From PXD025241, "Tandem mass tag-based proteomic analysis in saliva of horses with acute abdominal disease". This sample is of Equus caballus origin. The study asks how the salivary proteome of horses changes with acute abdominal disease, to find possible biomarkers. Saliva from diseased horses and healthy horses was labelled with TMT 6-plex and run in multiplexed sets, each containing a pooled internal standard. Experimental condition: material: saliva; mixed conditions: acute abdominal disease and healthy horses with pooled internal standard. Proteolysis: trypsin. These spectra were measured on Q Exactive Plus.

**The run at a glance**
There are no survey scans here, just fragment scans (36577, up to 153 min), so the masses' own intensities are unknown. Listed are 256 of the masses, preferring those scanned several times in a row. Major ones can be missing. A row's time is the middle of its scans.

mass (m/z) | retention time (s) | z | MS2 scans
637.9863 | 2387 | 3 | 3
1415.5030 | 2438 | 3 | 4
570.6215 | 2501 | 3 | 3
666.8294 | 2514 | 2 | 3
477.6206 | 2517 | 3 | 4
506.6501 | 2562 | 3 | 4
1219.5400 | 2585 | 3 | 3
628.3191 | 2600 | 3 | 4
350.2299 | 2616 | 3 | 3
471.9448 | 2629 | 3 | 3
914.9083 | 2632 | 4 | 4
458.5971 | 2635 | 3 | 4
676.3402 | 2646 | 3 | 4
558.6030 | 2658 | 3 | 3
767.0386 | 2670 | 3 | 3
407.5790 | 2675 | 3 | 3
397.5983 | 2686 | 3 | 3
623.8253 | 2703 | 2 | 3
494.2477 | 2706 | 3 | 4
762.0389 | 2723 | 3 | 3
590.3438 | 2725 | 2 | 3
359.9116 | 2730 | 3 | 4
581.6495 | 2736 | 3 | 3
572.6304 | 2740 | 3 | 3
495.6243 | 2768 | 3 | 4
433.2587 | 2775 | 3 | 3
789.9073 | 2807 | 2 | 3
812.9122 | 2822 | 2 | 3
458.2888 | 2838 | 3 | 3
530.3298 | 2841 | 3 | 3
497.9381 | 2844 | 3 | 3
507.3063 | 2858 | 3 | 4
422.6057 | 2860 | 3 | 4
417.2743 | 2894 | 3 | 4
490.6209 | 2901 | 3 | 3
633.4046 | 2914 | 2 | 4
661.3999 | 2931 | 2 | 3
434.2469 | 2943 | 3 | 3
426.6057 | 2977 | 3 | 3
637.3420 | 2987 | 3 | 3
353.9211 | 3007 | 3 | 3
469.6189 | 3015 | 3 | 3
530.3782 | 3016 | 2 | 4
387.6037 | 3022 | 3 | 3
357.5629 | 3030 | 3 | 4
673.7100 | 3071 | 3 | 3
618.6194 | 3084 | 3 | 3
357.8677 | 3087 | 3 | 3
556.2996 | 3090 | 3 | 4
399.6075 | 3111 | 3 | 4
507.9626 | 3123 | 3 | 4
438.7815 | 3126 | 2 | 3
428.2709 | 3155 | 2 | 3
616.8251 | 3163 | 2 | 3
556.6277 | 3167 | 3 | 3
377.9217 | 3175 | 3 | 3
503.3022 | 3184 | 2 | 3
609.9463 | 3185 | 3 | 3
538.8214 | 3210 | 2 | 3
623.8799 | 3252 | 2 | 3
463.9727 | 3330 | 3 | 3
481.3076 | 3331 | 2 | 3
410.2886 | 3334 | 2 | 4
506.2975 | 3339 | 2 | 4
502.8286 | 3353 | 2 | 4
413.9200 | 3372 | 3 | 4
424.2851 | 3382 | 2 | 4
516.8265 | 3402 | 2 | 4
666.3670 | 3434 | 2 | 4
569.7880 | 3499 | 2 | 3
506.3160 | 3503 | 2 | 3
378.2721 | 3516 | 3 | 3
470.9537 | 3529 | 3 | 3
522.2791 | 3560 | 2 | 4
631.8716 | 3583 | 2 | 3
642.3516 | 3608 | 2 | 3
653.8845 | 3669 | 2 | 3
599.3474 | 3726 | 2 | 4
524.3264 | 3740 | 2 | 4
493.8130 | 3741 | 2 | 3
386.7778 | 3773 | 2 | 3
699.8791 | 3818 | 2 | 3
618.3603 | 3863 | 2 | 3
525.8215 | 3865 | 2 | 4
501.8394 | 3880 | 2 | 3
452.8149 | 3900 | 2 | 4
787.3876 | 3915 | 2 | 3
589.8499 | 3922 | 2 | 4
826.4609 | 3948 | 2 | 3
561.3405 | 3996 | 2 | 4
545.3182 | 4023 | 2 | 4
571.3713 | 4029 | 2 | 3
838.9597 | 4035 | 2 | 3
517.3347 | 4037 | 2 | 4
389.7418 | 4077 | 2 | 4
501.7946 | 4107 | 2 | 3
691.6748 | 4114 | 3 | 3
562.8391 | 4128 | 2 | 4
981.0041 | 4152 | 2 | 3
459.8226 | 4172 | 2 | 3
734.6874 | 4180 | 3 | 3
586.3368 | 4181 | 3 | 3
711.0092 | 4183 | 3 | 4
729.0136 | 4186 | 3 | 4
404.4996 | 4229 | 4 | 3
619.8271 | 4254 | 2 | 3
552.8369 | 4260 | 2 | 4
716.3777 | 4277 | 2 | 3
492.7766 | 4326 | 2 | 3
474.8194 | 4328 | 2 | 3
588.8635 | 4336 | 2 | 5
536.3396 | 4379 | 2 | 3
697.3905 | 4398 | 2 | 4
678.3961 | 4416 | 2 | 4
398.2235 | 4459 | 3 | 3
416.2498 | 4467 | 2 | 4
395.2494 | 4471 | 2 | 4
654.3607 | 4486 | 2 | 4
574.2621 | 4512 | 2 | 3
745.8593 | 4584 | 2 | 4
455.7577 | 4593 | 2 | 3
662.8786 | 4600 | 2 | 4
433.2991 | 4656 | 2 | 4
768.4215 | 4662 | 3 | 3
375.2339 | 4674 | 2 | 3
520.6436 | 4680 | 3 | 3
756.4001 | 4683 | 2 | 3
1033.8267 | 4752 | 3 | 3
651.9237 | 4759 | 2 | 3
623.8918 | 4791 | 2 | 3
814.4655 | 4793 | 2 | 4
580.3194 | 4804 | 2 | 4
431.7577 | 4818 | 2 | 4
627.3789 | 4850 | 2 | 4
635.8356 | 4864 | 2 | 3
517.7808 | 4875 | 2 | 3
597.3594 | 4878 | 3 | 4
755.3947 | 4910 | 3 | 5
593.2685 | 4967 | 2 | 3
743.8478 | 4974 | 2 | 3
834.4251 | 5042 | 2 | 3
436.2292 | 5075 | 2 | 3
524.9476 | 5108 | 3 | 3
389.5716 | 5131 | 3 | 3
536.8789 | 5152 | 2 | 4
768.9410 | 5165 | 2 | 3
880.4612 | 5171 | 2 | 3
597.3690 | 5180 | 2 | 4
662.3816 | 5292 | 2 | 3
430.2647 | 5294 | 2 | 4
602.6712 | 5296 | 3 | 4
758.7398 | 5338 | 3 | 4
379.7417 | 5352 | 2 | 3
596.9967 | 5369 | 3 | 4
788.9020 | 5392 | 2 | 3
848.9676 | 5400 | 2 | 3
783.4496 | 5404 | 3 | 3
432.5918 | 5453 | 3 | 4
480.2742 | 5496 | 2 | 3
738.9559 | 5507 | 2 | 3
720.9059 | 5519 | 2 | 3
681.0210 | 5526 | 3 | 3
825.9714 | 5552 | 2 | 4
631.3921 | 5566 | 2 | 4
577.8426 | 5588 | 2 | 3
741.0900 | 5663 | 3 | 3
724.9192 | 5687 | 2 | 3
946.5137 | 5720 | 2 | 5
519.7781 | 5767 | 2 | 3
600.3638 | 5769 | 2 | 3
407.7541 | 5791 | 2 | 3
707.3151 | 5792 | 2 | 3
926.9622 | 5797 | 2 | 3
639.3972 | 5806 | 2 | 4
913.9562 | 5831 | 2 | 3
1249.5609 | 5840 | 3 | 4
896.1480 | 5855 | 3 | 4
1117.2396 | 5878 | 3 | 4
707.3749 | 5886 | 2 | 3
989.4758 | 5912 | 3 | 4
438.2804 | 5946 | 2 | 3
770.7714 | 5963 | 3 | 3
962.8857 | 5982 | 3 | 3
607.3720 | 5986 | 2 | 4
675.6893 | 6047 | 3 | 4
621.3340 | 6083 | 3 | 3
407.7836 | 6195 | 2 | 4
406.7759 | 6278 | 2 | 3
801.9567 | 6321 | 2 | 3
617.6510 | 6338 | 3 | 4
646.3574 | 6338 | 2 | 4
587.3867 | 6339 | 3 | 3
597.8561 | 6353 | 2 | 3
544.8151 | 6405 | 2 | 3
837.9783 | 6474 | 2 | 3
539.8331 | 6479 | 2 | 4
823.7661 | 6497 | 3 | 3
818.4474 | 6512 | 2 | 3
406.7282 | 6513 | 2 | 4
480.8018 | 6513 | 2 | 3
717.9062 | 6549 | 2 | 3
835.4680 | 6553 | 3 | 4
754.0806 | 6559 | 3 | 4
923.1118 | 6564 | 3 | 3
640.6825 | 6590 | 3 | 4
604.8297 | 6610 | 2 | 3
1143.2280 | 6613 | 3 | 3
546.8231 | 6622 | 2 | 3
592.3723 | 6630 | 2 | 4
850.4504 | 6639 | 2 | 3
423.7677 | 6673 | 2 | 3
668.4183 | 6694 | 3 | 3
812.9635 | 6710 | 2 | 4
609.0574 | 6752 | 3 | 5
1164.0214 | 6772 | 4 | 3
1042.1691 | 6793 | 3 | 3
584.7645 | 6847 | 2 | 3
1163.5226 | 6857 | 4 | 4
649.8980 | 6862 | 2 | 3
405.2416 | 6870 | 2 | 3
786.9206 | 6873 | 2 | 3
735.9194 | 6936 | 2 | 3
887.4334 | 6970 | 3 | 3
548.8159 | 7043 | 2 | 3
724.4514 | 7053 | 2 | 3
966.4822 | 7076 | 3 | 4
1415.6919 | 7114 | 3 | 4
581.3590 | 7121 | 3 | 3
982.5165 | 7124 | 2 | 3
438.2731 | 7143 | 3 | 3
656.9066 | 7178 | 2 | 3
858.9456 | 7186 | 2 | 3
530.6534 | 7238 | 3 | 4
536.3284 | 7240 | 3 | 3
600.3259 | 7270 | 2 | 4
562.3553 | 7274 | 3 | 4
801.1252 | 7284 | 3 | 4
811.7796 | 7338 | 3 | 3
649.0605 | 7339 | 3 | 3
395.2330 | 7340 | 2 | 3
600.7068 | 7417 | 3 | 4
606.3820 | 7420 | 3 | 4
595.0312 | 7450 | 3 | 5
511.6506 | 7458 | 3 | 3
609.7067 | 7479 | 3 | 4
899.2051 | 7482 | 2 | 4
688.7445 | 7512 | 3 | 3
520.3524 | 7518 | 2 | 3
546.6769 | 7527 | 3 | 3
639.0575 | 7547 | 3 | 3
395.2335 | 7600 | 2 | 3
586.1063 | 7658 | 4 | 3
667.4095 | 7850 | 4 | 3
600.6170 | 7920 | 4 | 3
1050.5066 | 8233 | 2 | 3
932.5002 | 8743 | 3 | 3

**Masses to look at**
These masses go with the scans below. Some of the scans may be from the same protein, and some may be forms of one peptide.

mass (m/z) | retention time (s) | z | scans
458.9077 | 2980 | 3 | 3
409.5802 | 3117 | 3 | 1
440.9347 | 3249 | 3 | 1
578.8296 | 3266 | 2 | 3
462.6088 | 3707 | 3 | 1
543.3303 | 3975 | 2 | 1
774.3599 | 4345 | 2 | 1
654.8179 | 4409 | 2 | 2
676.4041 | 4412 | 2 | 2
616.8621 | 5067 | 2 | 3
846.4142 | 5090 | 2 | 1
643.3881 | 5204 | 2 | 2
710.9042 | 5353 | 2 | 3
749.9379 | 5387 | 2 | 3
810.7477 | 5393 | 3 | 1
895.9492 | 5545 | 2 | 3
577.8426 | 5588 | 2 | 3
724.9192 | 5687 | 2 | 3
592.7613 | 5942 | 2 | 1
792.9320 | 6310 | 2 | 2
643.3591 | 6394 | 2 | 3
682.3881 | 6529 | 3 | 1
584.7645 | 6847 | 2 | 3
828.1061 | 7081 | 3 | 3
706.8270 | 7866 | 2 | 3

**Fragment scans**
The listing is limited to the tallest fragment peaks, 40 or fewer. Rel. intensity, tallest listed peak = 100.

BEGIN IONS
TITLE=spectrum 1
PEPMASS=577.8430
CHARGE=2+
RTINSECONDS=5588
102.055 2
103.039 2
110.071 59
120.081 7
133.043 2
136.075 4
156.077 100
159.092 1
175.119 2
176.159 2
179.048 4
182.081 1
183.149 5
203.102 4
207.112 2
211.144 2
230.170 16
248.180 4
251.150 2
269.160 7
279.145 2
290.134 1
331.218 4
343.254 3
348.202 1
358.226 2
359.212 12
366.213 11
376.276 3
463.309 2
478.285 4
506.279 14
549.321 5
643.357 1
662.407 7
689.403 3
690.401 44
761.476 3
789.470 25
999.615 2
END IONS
Peptide: [+229.1629]-EFAIVPLH
Certainty: high
Protein: Deoxyribonuclease-1 (DNASE1, Q4AEE3)
Peak labels: 102.055 = immonium E, 110.071 = immonium H, 120.081 = immonium F, 156.077 = y1, 183.149 = internal-PL-CO, 211.144 = internal-PL, 230.170 = cleaved tag, 251.150 = y2-H2O, 269.160 = y2, 331.218 = a1, 348.202 = y3-H2O, 359.212 = b1, 366.213 = y3, 478.285 = a2, 506.279 = b2, 549.321 = a3, 662.407 = a4, 690.401 = b4, 761.476 = a5, 789.470 = b5, 999.615 = b7

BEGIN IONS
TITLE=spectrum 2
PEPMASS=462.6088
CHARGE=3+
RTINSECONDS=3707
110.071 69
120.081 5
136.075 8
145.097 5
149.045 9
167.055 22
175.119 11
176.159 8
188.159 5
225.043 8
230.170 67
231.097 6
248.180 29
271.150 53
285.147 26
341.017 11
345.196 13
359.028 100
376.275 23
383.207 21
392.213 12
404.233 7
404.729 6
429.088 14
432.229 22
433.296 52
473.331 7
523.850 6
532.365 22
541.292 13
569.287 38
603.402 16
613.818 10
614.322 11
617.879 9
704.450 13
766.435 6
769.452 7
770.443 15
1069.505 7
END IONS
Peptide: [+229.1629]-DSHLTAVGK[+229.1629]
Certainty: high
Protein: Deoxyribonuclease-1 (DNASE1, Q4AEE3)
Peak labels: 110.071 = immonium H, 230.170 = cleaved tag, 285.147 = b3 2+, 345.196 = b1, 376.275 = y1, 383.207 = b5-H2O 2+, 392.213 = b5 2+, 404.233 = a2, 432.229 = b2, 433.296 = y2, 532.365 = y3, 541.292 = a3, 569.287 = b3, 603.402 = y4, 704.450 = y5

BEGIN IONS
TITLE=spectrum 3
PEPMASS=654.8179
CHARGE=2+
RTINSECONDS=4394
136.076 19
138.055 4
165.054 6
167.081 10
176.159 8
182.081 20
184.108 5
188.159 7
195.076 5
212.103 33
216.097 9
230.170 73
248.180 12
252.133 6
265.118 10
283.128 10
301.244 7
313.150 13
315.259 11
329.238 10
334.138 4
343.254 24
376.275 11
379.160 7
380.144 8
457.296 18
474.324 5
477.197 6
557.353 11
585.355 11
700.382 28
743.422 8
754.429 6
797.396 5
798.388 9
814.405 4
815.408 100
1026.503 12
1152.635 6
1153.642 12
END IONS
Peptide: [+229.1629]-LNQDDPNTY
Certainty: high
Protein: Deoxyribonuclease-1 (DNASE1, Q4AEE3)
Peak labels: 136.076 = immonium Y, 182.081 = y1, 184.108 = internal-PN-CO, 212.103 = internal-PN, 216.097 = internal-NT, 230.170 = cleaved tag, 265.118 = y2-H2O, 283.128 = y2, 313.150 = internal-PNT, 315.259 = a1, 343.254 = b1, 379.160 = y3-H2O, 380.144 = y3-NH3, 457.296 = b2, 477.197 = y4-NH3, 585.355 = b3, 700.382 = b4, 797.396 = b5-H2O, 798.388 = b5-NH3, 815.408 = b5, 1026.503 = b7

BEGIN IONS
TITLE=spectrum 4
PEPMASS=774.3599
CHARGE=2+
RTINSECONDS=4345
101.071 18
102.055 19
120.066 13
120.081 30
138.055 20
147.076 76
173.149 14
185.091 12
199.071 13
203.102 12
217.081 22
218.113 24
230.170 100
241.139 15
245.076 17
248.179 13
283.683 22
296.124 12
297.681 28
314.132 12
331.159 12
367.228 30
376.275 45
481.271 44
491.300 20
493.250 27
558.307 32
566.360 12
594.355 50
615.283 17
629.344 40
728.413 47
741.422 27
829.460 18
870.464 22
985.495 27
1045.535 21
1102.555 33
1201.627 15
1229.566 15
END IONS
Peptide: [+229.1629]-HNLFEDEDTAQ
Certainty: high
Protein: Glandular kallikrein (KLK1E1, Q6H322)
Peak labels: 101.071 = immonium Q, 102.055 = immonium E, 120.081 = immonium F, 147.076 = y1, 218.113 = y2, 230.170 = cleaved tag, 367.228 = b1, 481.271 = b2, 493.250 = b6 2+, 566.360 = a3, 594.355 = b3, 615.283 = b8 2+, 741.422 = b4, 870.464 = b5, 985.495 = b6, 1229.566 = b8

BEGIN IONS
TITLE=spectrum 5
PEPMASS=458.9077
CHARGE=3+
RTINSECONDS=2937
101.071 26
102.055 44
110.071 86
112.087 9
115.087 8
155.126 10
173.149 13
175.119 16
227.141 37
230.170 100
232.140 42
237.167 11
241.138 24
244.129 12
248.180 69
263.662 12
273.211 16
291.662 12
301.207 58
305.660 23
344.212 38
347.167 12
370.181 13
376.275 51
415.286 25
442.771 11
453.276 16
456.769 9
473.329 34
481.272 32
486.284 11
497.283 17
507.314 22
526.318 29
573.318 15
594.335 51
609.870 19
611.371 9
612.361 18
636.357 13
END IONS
Peptide: [+229.1629]-NHEEEMK[+229.1629]
Certainty: medium
Peak labels: 102.055 = immonium E, 110.071 = immonium H, 230.170 = cleaved tag, 241.138 = b2 2+, 305.660 = b3 2+, 344.212 = b1, 370.181 = b4 2+, 376.275 = y1, 453.276 = a2, 481.272 = b2, 507.314 = y2, 636.357 = y3

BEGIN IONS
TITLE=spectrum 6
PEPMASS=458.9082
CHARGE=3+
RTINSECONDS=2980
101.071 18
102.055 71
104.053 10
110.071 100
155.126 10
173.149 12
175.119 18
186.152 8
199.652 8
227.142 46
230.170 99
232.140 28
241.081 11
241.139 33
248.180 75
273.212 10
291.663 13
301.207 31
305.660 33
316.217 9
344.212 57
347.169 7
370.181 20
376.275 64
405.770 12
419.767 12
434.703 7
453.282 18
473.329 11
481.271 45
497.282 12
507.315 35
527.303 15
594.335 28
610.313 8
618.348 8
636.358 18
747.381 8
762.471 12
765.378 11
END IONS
Peptide: [+229.1629]-NHEEEMK[+229.1629]
Certainty: fairly high
Peak labels: 102.055 = immonium E, 104.053 = immonium M, 110.071 = immonium H, 230.170 = cleaved tag, 241.139 = b2 2+, 305.660 = b3 2+, 316.217 = a1, 344.212 = b1, 370.181 = b4 2+, 376.275 = y1, 434.703 = b5 2+, 481.271 = b2, 507.315 = y2, 610.313 = b3, 618.348 = y3-H2O, 636.358 = y3

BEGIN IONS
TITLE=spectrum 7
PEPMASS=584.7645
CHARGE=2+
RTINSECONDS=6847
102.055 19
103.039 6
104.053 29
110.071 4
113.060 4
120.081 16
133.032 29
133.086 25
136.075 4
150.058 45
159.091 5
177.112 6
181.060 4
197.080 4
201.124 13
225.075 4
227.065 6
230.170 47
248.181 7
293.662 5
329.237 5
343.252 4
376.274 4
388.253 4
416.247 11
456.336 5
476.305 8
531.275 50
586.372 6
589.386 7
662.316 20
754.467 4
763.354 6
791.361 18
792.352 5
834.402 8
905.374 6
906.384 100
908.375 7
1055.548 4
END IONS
Peptide: [+229.1629]-WDMEDIM
Certainty: high
Protein: Deoxyribonuclease-1 (DNASE1, Q4AEE3)
Peak labels: 102.055 = immonium E, 104.053 = immonium M, 150.058 = y1, 159.091 = immonium W, 230.170 = cleaved tag, 388.253 = a1, 416.247 = b1, 531.275 = b2, 662.316 = b3, 791.361 = b4, 906.384 = b5

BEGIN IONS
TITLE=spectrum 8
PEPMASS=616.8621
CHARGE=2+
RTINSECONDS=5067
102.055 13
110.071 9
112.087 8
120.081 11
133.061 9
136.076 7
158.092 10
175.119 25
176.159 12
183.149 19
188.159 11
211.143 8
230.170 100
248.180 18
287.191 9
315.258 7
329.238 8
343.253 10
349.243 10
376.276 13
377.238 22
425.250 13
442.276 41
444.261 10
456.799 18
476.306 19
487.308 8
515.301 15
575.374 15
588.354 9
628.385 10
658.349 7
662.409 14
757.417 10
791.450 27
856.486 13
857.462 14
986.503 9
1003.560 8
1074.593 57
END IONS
Peptide: [+229.1629]-FVVSEPLGR
Certainty: high
Protein: Deoxyribonuclease-1 (DNASE1, Q4AEE3)
Peak labels: 102.055 = immonium E, 112.087 = immonium R-NH3, 120.081 = immonium F, 158.092 = y1-NH3, 175.119 = y1, 230.170 = cleaved tag, 349.243 = a1, 377.238 = b1, 425.250 = y4-NH3, 442.276 = y4, 476.306 = b2, 575.374 = b3, 658.349 = y6, 662.409 = b4, 757.417 = y7, 791.450 = b5, 856.486 = y8

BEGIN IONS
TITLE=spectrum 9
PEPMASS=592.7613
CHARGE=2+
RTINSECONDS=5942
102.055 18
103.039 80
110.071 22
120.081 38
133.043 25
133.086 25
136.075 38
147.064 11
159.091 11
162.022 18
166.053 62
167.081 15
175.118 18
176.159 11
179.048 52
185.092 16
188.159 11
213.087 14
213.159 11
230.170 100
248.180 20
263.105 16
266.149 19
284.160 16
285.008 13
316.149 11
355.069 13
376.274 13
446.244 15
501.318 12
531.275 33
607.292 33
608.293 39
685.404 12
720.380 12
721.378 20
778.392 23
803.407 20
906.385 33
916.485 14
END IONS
Peptide: [+229.1629]-WDMEDIM[+15.9949]
Certainty: very low
Protein: Deoxyribonuclease-1 (DNASE1, Q4AEE3), if the peptide is right
Peak labels: 102.055 = immonium E, 159.091 = immonium W, 166.053 = y1, 230.170 = cleaved tag, 531.275 = b2, 906.385 = b5

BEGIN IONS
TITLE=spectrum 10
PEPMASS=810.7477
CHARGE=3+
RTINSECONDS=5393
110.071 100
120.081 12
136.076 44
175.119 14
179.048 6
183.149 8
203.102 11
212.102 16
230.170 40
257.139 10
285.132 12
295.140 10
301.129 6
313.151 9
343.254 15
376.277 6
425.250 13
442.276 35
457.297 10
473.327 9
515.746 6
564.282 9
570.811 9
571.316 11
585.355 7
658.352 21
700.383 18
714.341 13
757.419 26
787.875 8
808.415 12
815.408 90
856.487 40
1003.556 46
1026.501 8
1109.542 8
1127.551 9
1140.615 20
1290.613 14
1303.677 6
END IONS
Compared with scan 3, the neutral mass is about 1121.60 Da heavier. Recurring here: scan 3's b1, b2, b3, b4, b5 and b7. Shifted by that mass: scan 3's y1 to 1303.677 (y11 here).
Peptide: [+229.1629]-LNQDDPNTYHFVVSEPLGR
Certainty: high
Protein: Deoxyribonuclease-1 (DNASE1, Q4AEE3)
Peak labels: 110.071 = immonium H, 120.081 = immonium F, 136.076 = immonium Y, 175.119 = y1, 212.102 = internal-PN, 230.170 = cleaved tag, 257.139 = internal-HF-CO, 285.132 = internal-HF, 295.140 = internal-PNT-H2O, 301.129 = internal-YH, 313.151 = internal-PNT, 343.254 = b1, 425.250 = y4-NH3, 442.276 = y4, 457.297 = b2, 570.811 = y10 2+, 571.316 = y5, 585.355 = b3, 658.352 = y6, 700.383 = b4, 714.341 = b10 2+, 757.419 = y7, 787.875 = b11 2+, 808.415 = y14 2+, 815.408 = b5, 856.487 = y8, 1003.556 = y9, 1026.501 = b7, 1109.542 = b8-H2O, 1127.551 = b8, 1140.615 = y10, 1290.613 = b9, 1303.677 = y11

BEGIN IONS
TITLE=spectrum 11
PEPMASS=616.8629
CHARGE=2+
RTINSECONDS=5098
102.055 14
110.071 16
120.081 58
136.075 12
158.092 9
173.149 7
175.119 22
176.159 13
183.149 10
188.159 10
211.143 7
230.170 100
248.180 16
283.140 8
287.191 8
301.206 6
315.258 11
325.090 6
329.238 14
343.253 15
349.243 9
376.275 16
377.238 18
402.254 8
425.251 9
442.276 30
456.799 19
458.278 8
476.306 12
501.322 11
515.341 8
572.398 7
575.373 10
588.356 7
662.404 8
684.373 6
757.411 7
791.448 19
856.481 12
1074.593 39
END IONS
The same precursor as scan 8. Recurring here: scan 8's b2, b3, b4, b5, y1, y4, y7 and y8.
Peptide: [+229.1629]-FVVSEPLGR
Certainty: high
Protein: Deoxyribonuclease-1 (DNASE1, Q4AEE3)
Peak labels: 102.055 = immonium E, 120.081 = immonium F, 158.092 = y1-NH3, 175.119 = y1, 230.170 = cleaved tag, 349.243 = a1, 377.238 = b1, 425.251 = y4-NH3, 442.276 = y4, 476.306 = b2, 575.373 = b3, 662.404 = b4, 757.411 = y7, 791.448 = b5, 856.481 = y8

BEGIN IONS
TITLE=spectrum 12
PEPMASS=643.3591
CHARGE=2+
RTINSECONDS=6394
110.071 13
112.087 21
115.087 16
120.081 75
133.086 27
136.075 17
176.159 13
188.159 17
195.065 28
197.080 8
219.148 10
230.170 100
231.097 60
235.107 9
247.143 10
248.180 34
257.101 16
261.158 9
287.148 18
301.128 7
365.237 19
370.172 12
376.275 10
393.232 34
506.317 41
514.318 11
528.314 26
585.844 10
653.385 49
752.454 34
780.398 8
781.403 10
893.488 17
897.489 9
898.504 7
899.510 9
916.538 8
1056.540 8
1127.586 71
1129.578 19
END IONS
Peptide: [+229.1629]-YLFVFRPD
Certainty: high
Protein: Deoxyribonuclease-1 (DNASE1, Q4AEE3)
Peak labels: 112.087 = immonium R-NH3, 120.081 = immonium F, 136.075 = immonium Y, 219.148 = internal-FV-CO, 230.170 = cleaved tag, 231.097 = y2, 247.143 = internal-FV, 261.158 = internal-LF, 365.237 = a1, 370.172 = y3-NH3, 393.232 = b1, 506.317 = b2, 528.314 = b6 2+, 653.385 = b3, 752.454 = b4, 780.398 = y6, 893.488 = y7, 899.510 = b5

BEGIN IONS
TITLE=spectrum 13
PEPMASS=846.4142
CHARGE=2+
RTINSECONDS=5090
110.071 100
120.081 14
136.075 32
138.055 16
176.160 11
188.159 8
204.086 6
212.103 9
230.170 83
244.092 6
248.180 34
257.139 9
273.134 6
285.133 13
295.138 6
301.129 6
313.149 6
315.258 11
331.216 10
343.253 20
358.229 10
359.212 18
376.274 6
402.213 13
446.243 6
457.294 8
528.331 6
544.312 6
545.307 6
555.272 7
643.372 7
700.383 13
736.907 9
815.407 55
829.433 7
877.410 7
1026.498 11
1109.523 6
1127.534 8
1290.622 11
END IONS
Compared with scan 3, the neutral mass is about 383.19 Da heavier. The peaks in common include scan 3's b1, b2, b4, b5 and b7.
Peptide: [+229.1629]-LNQDDPNTYHFV
Certainty: high
Protein: Deoxyribonuclease-1 (DNASE1, Q4AEE3)
Peak labels: 110.071 = immonium H, 120.081 = immonium F, 136.075 = immonium Y, 212.103 = internal-PN, 230.170 = cleaved tag, 244.092 = internal-QD, 257.139 = internal-HF-CO, 273.134 = internal-YH-CO, 285.133 = internal-HF, 295.138 = internal-PNT-H2O, 301.129 = internal-YH, 313.149 = internal-PNT, 315.258 = a1, 343.253 = b1, 402.213 = y3, 457.294 = b2, 700.383 = b4, 815.407 = b5, 877.410 = y7, 1026.498 = b7, 1109.523 = b8-H2O, 1127.534 = b8, 1290.622 = b9

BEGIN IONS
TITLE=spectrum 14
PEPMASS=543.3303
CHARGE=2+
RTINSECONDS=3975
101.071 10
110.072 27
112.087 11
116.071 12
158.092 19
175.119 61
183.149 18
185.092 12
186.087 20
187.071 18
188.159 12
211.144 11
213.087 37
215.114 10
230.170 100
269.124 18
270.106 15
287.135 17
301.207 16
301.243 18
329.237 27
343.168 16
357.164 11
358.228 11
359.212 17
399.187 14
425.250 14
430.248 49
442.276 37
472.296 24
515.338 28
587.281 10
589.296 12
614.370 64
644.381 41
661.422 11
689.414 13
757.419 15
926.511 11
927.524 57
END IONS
Compared with scan 8, this peptide measures about 147.06 Da lighter. Recurring here: that scan's y1, y4 and y7. Moved by the same mass: that scan's b2 to 329.237 (b1 here), b4 to 515.338 (b3 here), b5 to 644.381 (b4 here).
Peptide: [+229.1629]-VVSEPLGR
Certainty: fairly high
Protein: Deoxyribonuclease-1 (DNASE1, Q4AEE3)
Peak labels: 112.087 = immonium R-NH3, 158.092 = y1-NH3, 175.119 = y1, 215.114 = y2-NH3, 230.170 = cleaved tag, 301.243 = a1, 329.237 = b1, 425.250 = y4-NH3, 442.276 = y4, 515.338 = b3, 644.381 = b4, 757.419 = y7

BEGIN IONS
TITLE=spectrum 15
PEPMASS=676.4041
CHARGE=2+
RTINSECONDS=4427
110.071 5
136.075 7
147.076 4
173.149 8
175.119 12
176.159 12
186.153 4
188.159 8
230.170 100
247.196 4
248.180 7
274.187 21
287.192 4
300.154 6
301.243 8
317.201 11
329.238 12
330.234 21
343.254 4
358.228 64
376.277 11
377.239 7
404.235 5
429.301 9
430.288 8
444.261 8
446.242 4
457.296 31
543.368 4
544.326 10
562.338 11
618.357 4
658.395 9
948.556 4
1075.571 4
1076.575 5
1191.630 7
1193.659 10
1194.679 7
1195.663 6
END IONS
Peptide: [+229.1629]-SSPFTQVK[+229.1629]
Certainty: very low
Protein: Deoxyribonuclease-1 (DNASE1, Q4AEE3), if the peptide is right
Peak labels: 230.170 = cleaved tag, 317.201 = b1, 376.277 = y1, 404.235 = b2, 948.556 = y6

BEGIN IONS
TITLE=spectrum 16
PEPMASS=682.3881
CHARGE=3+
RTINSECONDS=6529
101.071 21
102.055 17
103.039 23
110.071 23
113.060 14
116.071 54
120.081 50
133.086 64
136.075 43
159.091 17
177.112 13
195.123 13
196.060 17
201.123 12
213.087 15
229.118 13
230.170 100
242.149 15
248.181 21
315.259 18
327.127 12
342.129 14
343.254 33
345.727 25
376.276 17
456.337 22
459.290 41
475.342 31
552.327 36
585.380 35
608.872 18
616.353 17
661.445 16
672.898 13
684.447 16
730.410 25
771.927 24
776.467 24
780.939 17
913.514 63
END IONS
Peptide: [+229.1629]-LIPHVQWIQDTIAANP
Certainty: fairly high
Protein: Glandular kallikrein (KLK1E1, Q6H322)
Peak labels: 101.071 = immonium Q, 110.071 = immonium H, 116.071 = y1, 159.091 = immonium W, 213.087 = y2-NH3, 230.170 = cleaved tag, 315.259 = a1, 343.254 = b1, 345.727 = b4 2+, 456.337 = b2, 459.290 = b6 2+, 552.327 = b7 2+, 608.872 = b8 2+, 672.898 = b9 2+, 730.410 = b10 2+, 771.927 = b11-H2O 2+, 780.939 = b11 2+

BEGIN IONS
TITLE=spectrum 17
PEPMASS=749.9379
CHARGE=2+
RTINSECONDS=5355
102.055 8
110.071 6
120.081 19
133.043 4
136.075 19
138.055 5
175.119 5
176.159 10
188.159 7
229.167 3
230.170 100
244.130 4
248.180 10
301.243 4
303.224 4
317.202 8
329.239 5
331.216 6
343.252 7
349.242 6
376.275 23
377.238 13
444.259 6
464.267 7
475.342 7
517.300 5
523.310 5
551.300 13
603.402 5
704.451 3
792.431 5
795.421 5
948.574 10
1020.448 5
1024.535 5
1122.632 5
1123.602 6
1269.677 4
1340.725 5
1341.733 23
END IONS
Peptide: [+229.1629]-FSSPFTQVK[+229.1629]
Certainty: high
Protein: Deoxyribonuclease-1 (DNASE1, Q4AEE3)
Peak labels: 120.081 = immonium F, 230.170 = cleaved tag, 349.242 = a1, 376.275 = y1, 377.238 = b1, 464.267 = b2, 475.342 = y2, 523.310 = a3, 551.300 = b3, 603.402 = y3, 704.451 = y4, 795.421 = b5, 948.574 = y6, 1024.535 = b7, 1122.632 = y8, 1123.602 = b8

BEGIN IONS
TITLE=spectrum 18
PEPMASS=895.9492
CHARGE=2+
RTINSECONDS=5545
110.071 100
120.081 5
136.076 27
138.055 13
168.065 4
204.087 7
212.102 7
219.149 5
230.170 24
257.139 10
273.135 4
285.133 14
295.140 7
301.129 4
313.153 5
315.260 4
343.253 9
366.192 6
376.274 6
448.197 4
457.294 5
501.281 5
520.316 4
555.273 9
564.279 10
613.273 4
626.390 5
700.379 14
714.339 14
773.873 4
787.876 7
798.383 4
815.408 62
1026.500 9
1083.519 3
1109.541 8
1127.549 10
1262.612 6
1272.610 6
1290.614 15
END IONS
Compared with scan 13, the neutral mass is about 99.07 Da heavier. Shared peaks include scan 13's b1, b2, b4, b5, b7, b8 and b9. Moved by the same mass: that scan's y3 to 501.281 (y4 here).
Peptide: [+229.1629]-LNQDDPNTYHFVV
Certainty: high
Protein: Deoxyribonuclease-1 (DNASE1, Q4AEE3)
Peak labels: 110.071 = immonium H, 120.081 = immonium F, 136.076 = immonium Y, 212.102 = internal-PN, 230.170 = cleaved tag, 257.139 = internal-HF-CO, 273.135 = internal-YH-CO, 285.133 = internal-HF, 301.129 = internal-YH, 315.260 = a1, 343.253 = b1, 448.197 = internal-YHF, 457.294 = b2, 501.281 = y4, 613.273 = internal-PNTYH, 700.379 = b4, 714.339 = b10 2+, 787.876 = b11 2+, 798.383 = b5-NH3, 815.408 = b5, 1026.500 = b7, 1109.541 = b8-H2O, 1127.549 = b8, 1262.612 = a9, 1272.610 = b9-H2O, 1290.614 = b9

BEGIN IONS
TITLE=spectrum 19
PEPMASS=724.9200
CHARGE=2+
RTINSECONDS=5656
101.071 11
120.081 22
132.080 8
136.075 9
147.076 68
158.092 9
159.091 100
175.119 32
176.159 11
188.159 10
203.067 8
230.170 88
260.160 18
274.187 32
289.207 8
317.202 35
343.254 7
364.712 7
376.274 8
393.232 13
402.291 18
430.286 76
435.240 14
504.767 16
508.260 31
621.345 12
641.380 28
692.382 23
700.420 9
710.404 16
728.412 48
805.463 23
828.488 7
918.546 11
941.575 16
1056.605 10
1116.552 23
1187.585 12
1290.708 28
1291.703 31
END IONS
Peptide: [+229.1629]-YDIALIQEVR
Certainty: high
Protein: Deoxyribonuclease-1 (DNASE1, Q4AEE3)
Peak labels: 101.071 = immonium Q, 136.075 = immonium Y, 158.092 = y1-NH3, 175.119 = y1, 230.170 = cleaved tag, 274.187 = y2, 393.232 = b1, 508.260 = b2, 621.345 = b3, 692.382 = b4, 805.463 = b5, 828.488 = y7, 918.546 = b6, 941.575 = y8, 1056.605 = y9

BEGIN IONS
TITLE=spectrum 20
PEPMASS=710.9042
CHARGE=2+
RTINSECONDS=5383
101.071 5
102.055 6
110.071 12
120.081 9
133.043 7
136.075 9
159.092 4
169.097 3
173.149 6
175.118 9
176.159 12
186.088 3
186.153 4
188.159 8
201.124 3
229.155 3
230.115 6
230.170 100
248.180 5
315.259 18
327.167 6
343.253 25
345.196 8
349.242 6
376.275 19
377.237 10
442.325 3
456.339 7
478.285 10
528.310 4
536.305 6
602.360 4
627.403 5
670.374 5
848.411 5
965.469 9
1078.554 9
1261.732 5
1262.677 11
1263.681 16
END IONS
Peptide: [+229.1629]-IIGGWEC[+57.0215]K[+229.1629]
Certainty: fairly high
Protein: Glandular kallikrein (KLK1E1, Q6H322)
Peak labels: 102.055 = immonium E, 133.043 = immonium C(cam), 159.092 = immonium W, 230.170 = cleaved tag, 315.259 = a1, 343.253 = b1, 376.275 = y1, 456.339 = b2, 536.305 = y2, 965.469 = y6, 1078.554 = y7

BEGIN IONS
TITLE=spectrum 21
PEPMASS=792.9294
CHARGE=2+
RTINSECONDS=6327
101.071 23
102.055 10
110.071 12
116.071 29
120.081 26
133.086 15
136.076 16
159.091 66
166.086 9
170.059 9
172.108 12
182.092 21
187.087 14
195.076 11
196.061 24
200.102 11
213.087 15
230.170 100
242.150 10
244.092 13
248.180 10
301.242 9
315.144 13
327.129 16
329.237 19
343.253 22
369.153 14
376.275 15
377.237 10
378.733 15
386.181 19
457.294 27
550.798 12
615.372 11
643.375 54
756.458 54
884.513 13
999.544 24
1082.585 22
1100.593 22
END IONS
Peptide: [+229.1629]-VQWIQDTIAANP
Certainty: high
Protein: Glandular kallikrein (KLK1E1, Q6H322)
Peak labels: 101.071 = immonium Q, 116.071 = y1, 159.091 = immonium W, 213.087 = y2-NH3, 230.170 = cleaved tag, 242.150 = internal-IQ, 244.092 = internal-QD, 301.242 = a1, 315.144 = internal-QW, 329.237 = b1, 457.294 = b2, 643.375 = b3, 756.458 = b4, 884.513 = b5, 999.544 = b6, 1082.585 = b7-H2O, 1100.593 = b7

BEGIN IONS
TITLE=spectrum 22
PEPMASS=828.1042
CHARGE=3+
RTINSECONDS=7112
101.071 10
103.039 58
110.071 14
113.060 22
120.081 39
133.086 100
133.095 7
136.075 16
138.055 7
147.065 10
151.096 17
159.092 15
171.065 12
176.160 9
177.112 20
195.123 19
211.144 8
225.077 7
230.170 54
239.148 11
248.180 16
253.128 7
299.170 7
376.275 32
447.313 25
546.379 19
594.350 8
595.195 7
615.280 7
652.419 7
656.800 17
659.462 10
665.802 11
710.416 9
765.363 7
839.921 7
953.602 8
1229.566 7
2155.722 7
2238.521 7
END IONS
Against scan 4, the neutral mass is about 934.59 Da heavier. Shared peaks include scan 4's b3, b8 and b8 2+.
Peptide: [+229.1629]-HNLFEDEDTAQFFLVAK[+229.1629]
Certainty: high
Protein: Glandular kallikrein (KLK1E1, Q6H322)
Peak labels: 101.071 = immonium Q, 110.071 = immonium H, 120.081 = immonium F, 230.170 = cleaved tag, 376.275 = y1, 447.313 = y2, 546.379 = y3, 594.350 = b3, 615.280 = b8 2+, 656.800 = b9-H2O 2+, 659.462 = y4, 665.802 = b9 2+, 765.363 = b11 2+, 953.602 = y6, 1229.566 = b8

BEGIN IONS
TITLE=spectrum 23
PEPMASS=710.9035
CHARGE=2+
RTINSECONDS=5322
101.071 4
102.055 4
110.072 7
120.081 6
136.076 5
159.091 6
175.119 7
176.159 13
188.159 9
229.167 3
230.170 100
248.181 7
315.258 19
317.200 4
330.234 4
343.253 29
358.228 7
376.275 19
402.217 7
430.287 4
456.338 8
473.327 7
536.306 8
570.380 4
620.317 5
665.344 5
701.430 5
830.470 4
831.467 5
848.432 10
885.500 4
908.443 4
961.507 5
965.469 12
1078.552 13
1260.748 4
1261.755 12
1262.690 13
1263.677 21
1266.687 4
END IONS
The same precursor as scan 20. The peaks in common include scan 20's b1, b2, y1, y2, y6 and y7.
Peptide: [+229.1629]-IIGGWEC[+57.0215]K[+229.1629]
Certainty: high
Protein: Glandular kallikrein (KLK1E1, Q6H322)
Peak labels: 102.055 = immonium E, 159.091 = immonium W, 230.170 = cleaved tag, 315.258 = a1, 343.253 = b1, 376.275 = y1, 456.338 = b2, 536.306 = y2, 570.380 = b4, 665.344 = y3, 885.500 = b6, 908.443 = y5, 965.469 = y6, 1078.552 = y7

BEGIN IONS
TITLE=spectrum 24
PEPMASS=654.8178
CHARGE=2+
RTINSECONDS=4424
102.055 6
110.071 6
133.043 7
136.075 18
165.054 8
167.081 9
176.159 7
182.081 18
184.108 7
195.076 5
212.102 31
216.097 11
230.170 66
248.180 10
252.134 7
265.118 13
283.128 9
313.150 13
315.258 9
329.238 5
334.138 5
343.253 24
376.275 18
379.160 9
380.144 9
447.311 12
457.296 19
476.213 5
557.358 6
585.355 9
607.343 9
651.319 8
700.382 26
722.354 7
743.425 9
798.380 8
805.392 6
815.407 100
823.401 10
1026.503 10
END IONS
The same precursor as scan 3. Recurring here: scan 3's b1, b2, b3, b4, b5, b7, y1 and y2.
Peptide: [+229.1629]-LNQDDPNTY
Certainty: high
Protein: Deoxyribonuclease-1 (DNASE1, Q4AEE3)
Peak labels: 136.075 = immonium Y, 182.081 = y1, 184.108 = internal-PN-CO, 212.102 = internal-PN, 216.097 = internal-NT, 230.170 = cleaved tag, 265.118 = y2-H2O, 283.128 = y2, 313.150 = internal-PNT, 315.258 = a1, 343.253 = b1, 379.160 = y3-H2O, 380.144 = y3-NH3, 457.296 = b2, 476.213 = y4-H2O, 557.358 = a3, 585.355 = b3, 700.382 = b4, 798.380 = b5-NH3, 815.407 = b5, 1026.503 = b7

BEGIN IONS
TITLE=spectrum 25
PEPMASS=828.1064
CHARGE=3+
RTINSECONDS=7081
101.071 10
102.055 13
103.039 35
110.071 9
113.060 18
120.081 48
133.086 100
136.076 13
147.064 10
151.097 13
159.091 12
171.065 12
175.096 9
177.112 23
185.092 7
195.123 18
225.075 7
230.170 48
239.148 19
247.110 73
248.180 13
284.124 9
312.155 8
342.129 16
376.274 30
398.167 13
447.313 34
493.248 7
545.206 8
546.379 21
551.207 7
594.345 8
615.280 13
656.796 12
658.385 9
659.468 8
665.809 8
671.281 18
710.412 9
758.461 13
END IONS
Same precursor as scan 22. Recurring here: scan 22's b3, b8 2+, b9 2+, y1, y2, y3 and y4.
Peptide: [+229.1629]-HNLFEDEDTAQFFLVAK[+229.1629]
Certainty: high
Protein: Glandular kallikrein (KLK1E1, Q6H322)
Peak labels: 101.071 = immonium Q, 102.055 = immonium E, 110.071 = immonium H, 120.081 = immonium F, 230.170 = cleaved tag, 376.274 = y1, 447.313 = y2, 493.248 = b6 2+, 546.379 = y3, 594.345 = b3, 615.280 = b8 2+, 656.796 = b9-H2O 2+, 659.468 = y4, 665.809 = b9 2+

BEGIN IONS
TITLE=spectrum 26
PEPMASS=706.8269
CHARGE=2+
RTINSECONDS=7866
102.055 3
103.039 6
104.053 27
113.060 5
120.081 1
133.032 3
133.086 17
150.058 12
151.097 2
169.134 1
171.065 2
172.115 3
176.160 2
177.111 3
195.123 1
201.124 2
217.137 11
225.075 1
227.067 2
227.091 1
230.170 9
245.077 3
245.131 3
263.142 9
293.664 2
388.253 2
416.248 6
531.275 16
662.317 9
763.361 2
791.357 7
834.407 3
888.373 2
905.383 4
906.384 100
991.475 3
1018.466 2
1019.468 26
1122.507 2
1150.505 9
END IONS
Relative to scan 7, the neutral mass is about 244.12 Da heavier. The peaks in common include that scan's b1, b2, b3, b4, b5 and y1.
Peptide: [+229.1629]-WDMEDIMLM
Certainty: high
Protein: Deoxyribonuclease-1 (DNASE1, Q4AEE3)
Peak labels: 102.055 = immonium E, 104.053 = immonium M, 150.058 = y1, 227.067 = internal-ED-H2O, 230.170 = cleaved tag, 245.077 = internal-ED, 245.131 = y2-H2O, 263.142 = y2, 388.253 = a1, 416.248 = b1, 531.275 = b2, 662.317 = b3, 763.361 = a4, 791.357 = b4, 888.373 = b5-H2O, 906.384 = b5, 991.475 = a6, 1019.468 = b6, 1122.507 = a7, 1150.505 = b7

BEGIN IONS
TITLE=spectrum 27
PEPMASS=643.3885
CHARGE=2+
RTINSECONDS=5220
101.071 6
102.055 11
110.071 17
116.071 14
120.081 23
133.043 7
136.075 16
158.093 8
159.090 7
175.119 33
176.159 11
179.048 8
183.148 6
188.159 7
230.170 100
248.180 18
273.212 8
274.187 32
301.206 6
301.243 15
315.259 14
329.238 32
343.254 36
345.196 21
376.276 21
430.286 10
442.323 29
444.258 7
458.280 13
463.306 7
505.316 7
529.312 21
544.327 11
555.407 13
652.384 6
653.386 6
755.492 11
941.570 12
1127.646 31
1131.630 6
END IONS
Against scan 19, the neutral mass is about 163.06 Da lighter. Recurring here: scan 19's y1, y2 and y8. Shifted by that mass: that scan's b2 to 345.196 (b1 here), b3 to 458.280 (b2 here), b4 to 529.312 (b3 here).
Peptide: [+229.1629]-DIALIQEVR
Certainty: high
Protein: Deoxyribonuclease-1 (DNASE1, Q4AEE3)
Peak labels: 101.071 = immonium Q, 102.055 = immonium E, 158.093 = y1-NH3, 175.119 = y1, 230.170 = cleaved tag, 274.187 = y2, 345.196 = b1, 430.286 = a2, 458.280 = b2, 529.312 = b3, 941.570 = y8

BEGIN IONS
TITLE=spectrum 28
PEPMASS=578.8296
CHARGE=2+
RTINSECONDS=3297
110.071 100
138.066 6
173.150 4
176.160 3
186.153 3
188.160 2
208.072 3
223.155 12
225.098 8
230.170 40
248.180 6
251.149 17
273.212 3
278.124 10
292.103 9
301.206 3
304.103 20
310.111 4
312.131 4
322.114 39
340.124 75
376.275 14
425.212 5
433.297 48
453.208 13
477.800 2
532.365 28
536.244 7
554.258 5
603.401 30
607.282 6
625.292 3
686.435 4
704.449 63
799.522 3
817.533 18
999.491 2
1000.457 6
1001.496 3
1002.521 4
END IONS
Compared with scan 2, the neutral mass is about 229.16 Da lighter. The peaks in common include scan 2's y1, y2, y3, y4 and y5. Moved by the same mass: scan 2's b3 to 340.124.
Peptide: DSHLTAVGK[+229.1629]
Certainty: high
Protein: Deoxyribonuclease-1 (DNASE1, Q4AEE3)
Peak labels: 110.071 = immonium H, 223.155 = internal-HL-CO, 225.098 = internal-SH, 230.170 = cleaved tag, 251.149 = internal-HL, 312.131 = a3, 322.114 = b3-H2O, 340.124 = b3, 376.275 = y1, 425.212 = a4, 433.297 = y2, 453.208 = b4, 477.800 = y7 2+, 532.365 = y3, 536.244 = b5-H2O, 554.258 = b5, 603.401 = y4, 607.282 = b6-H2O, 625.292 = b6, 686.435 = y5-H2O, 704.449 = y5, 799.522 = y6-H2O, 817.533 = y6

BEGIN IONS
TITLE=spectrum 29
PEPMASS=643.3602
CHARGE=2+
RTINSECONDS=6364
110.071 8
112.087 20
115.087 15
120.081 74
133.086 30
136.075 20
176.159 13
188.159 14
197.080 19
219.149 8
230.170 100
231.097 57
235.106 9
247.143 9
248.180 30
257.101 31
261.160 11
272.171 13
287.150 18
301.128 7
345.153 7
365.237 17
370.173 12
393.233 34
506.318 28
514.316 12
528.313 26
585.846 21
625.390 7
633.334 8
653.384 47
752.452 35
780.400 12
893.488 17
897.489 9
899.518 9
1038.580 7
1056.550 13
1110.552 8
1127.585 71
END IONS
The same precursor as scan 12. Recurring here: scan 12's b2, b3, b4, b5, b6 2+, y2, y6 and y7.
Peptide: [+229.1629]-YLFVFRPD
Certainty: high
Protein: Deoxyribonuclease-1 (DNASE1, Q4AEE3)
Peak labels: 112.087 = immonium R-NH3, 120.081 = immonium F, 136.075 = immonium Y, 219.149 = internal-FV-CO, 230.170 = cleaved tag, 231.097 = y2, 247.143 = internal-FV, 261.160 = internal-LF, 365.237 = a1, 370.173 = y3-NH3, 393.233 = b1, 506.318 = b2, 528.313 = b6 2+, 625.390 = a3, 633.334 = y5, 653.384 = b3, 752.452 = b4, 780.400 = y6, 893.488 = y7, 899.518 = b5

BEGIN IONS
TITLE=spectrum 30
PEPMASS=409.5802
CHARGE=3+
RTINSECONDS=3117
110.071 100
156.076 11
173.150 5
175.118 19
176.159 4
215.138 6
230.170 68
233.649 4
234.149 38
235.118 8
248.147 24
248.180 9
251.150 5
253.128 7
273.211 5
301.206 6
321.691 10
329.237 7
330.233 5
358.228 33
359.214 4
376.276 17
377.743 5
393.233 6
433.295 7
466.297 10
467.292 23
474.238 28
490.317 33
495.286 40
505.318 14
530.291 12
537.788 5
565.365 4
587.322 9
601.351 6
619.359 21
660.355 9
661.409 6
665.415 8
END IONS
Peptide: [+229.1629]-AGHLEGGK[+229.1629]
Certainty: high
Protein: Glandular kallikrein (KLK1E1, Q6H322)
Peak labels: 110.071 = immonium H, 230.170 = cleaved tag, 248.147 = b3 2+, 251.150 = internal-HL, 273.211 = a1, 301.206 = b1, 330.233 = a2, 358.228 = b2, 376.276 = y1, 433.295 = y2, 467.292 = a3, 490.317 = y3, 495.286 = b3, 601.351 = y4-H2O, 619.359 = y4

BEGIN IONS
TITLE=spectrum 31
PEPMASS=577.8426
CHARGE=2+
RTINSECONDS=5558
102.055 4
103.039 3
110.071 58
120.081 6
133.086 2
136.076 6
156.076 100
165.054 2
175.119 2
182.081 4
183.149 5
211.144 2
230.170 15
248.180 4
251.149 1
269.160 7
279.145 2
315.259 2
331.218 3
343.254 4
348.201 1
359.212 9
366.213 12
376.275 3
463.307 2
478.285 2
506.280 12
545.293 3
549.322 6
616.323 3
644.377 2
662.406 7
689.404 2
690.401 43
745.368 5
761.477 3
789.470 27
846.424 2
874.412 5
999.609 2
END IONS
Same precursor as scan 1. Recurring here: that scan's b1, b2, b4, b5, b7, y1, y2 and y3.
Peptide: [+229.1629]-EFAIVPLH
Certainty: high
Protein: Deoxyribonuclease-1 (DNASE1, Q4AEE3)
Peak labels: 102.055 = immonium E, 110.071 = immonium H, 120.081 = immonium F, 156.076 = y1, 183.149 = internal-PL-CO, 211.144 = internal-PL, 230.170 = cleaved tag, 251.149 = y2-H2O, 269.160 = y2, 331.218 = a1, 348.201 = y3-H2O, 359.212 = b1, 366.213 = y3, 478.285 = a2, 506.280 = b2, 549.322 = a3, 662.406 = a4, 690.401 = b4, 761.477 = a5, 789.470 = b5, 999.609 = b7

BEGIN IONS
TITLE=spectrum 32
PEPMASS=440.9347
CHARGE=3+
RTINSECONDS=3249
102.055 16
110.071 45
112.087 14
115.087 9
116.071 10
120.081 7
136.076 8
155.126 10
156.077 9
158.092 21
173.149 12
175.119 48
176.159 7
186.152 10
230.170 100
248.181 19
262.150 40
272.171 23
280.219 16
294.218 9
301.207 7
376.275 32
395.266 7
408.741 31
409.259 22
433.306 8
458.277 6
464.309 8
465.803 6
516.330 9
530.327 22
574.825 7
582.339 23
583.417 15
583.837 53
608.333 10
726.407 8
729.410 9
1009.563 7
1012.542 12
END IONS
Peptide: [+229.1629]-K[+229.1629]TTDELR
Certainty: very low
Peak labels: 102.055 = immonium E, 112.087 = immonium R-NH3, 158.092 = y1-NH3, 175.119 = y1, 230.170 = cleaved tag, 294.218 = b1 2+, 395.266 = b3 2+

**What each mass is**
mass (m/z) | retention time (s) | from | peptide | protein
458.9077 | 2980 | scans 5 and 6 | [+229.1629]-NHEEEMK[+229.1629] | -
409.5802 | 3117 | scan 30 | [+229.1629]-AGHLEGGK[+229.1629] | KLK1E1
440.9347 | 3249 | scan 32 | [+229.1629]-K[+229.1629]TTDELR (only a guess) | -
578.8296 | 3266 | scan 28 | DSHLTAVGK[+229.1629] | DNASE1
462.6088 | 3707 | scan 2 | [+229.1629]-DSHLTAVGK[+229.1629] | DNASE1
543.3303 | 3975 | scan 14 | [+229.1629]-VVSEPLGR | DNASE1
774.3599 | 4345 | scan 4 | [+229.1629]-HNLFEDEDTAQ | KLK1E1
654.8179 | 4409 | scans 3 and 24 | [+229.1629]-LNQDDPNTY | DNASE1
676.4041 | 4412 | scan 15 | [+229.1629]-SSPFTQVK[+229.1629] (only a guess) | DNASE1, if the peptide is right
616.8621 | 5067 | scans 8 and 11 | [+229.1629]-FVVSEPLGR | DNASE1
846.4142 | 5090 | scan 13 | [+229.1629]-LNQDDPNTYHFV | DNASE1
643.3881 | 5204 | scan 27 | [+229.1629]-DIALIQEVR | DNASE1
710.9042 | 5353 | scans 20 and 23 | [+229.1629]-IIGGWEC[+57.0215]K[+229.1629] | KLK1E1
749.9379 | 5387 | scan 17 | [+229.1629]-FSSPFTQVK[+229.1629] | DNASE1
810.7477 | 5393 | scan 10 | [+229.1629]-LNQDDPNTYHFVVSEPLGR | DNASE1
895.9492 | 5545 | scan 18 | [+229.1629]-LNQDDPNTYHFVV | DNASE1
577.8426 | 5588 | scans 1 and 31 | [+229.1629]-EFAIVPLH | DNASE1
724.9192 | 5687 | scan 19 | [+229.1629]-YDIALIQEVR | DNASE1
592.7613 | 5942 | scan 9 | [+229.1629]-WDMEDIM[+15.9949] (only a guess) | DNASE1, if the peptide is right
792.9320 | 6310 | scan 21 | [+229.1629]-VQWIQDTIAANP | KLK1E1
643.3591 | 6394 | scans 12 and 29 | [+229.1629]-YLFVFRPD | DNASE1
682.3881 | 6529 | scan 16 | [+229.1629]-LIPHVQWIQDTIAANP | KLK1E1
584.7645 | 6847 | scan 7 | [+229.1629]-WDMEDIM | DNASE1
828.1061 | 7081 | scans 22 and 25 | [+229.1629]-HNLFEDEDTAQFFLVAK[+229.1629] | KLK1E1
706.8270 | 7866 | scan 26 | [+229.1629]-WDMEDIMLM | DNASE1

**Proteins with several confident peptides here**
- Scans 1, 2, 3, 7, 8, 10, 11, 12, 13, 14, 17, 18, 19, 24, 26, 27, 28, 29 and 31: 14 peptides of Deoxyribonuclease-1 (DNASE1, Q4AEE3). These scans cover residues 54-72, 77-95, 102-109, 140-156 and 180-188 of its 282 residues. Scans 9 and 15 may belong here too.
- Scans 4, 16, 20, 21, 22, 23, 25 and 30: 6 peptides of Glandular kallikrein (KLK1E1, Q6H322). These scans cover residues 25-32, 78-94, 199-206 and 246-261 of its 261 residues.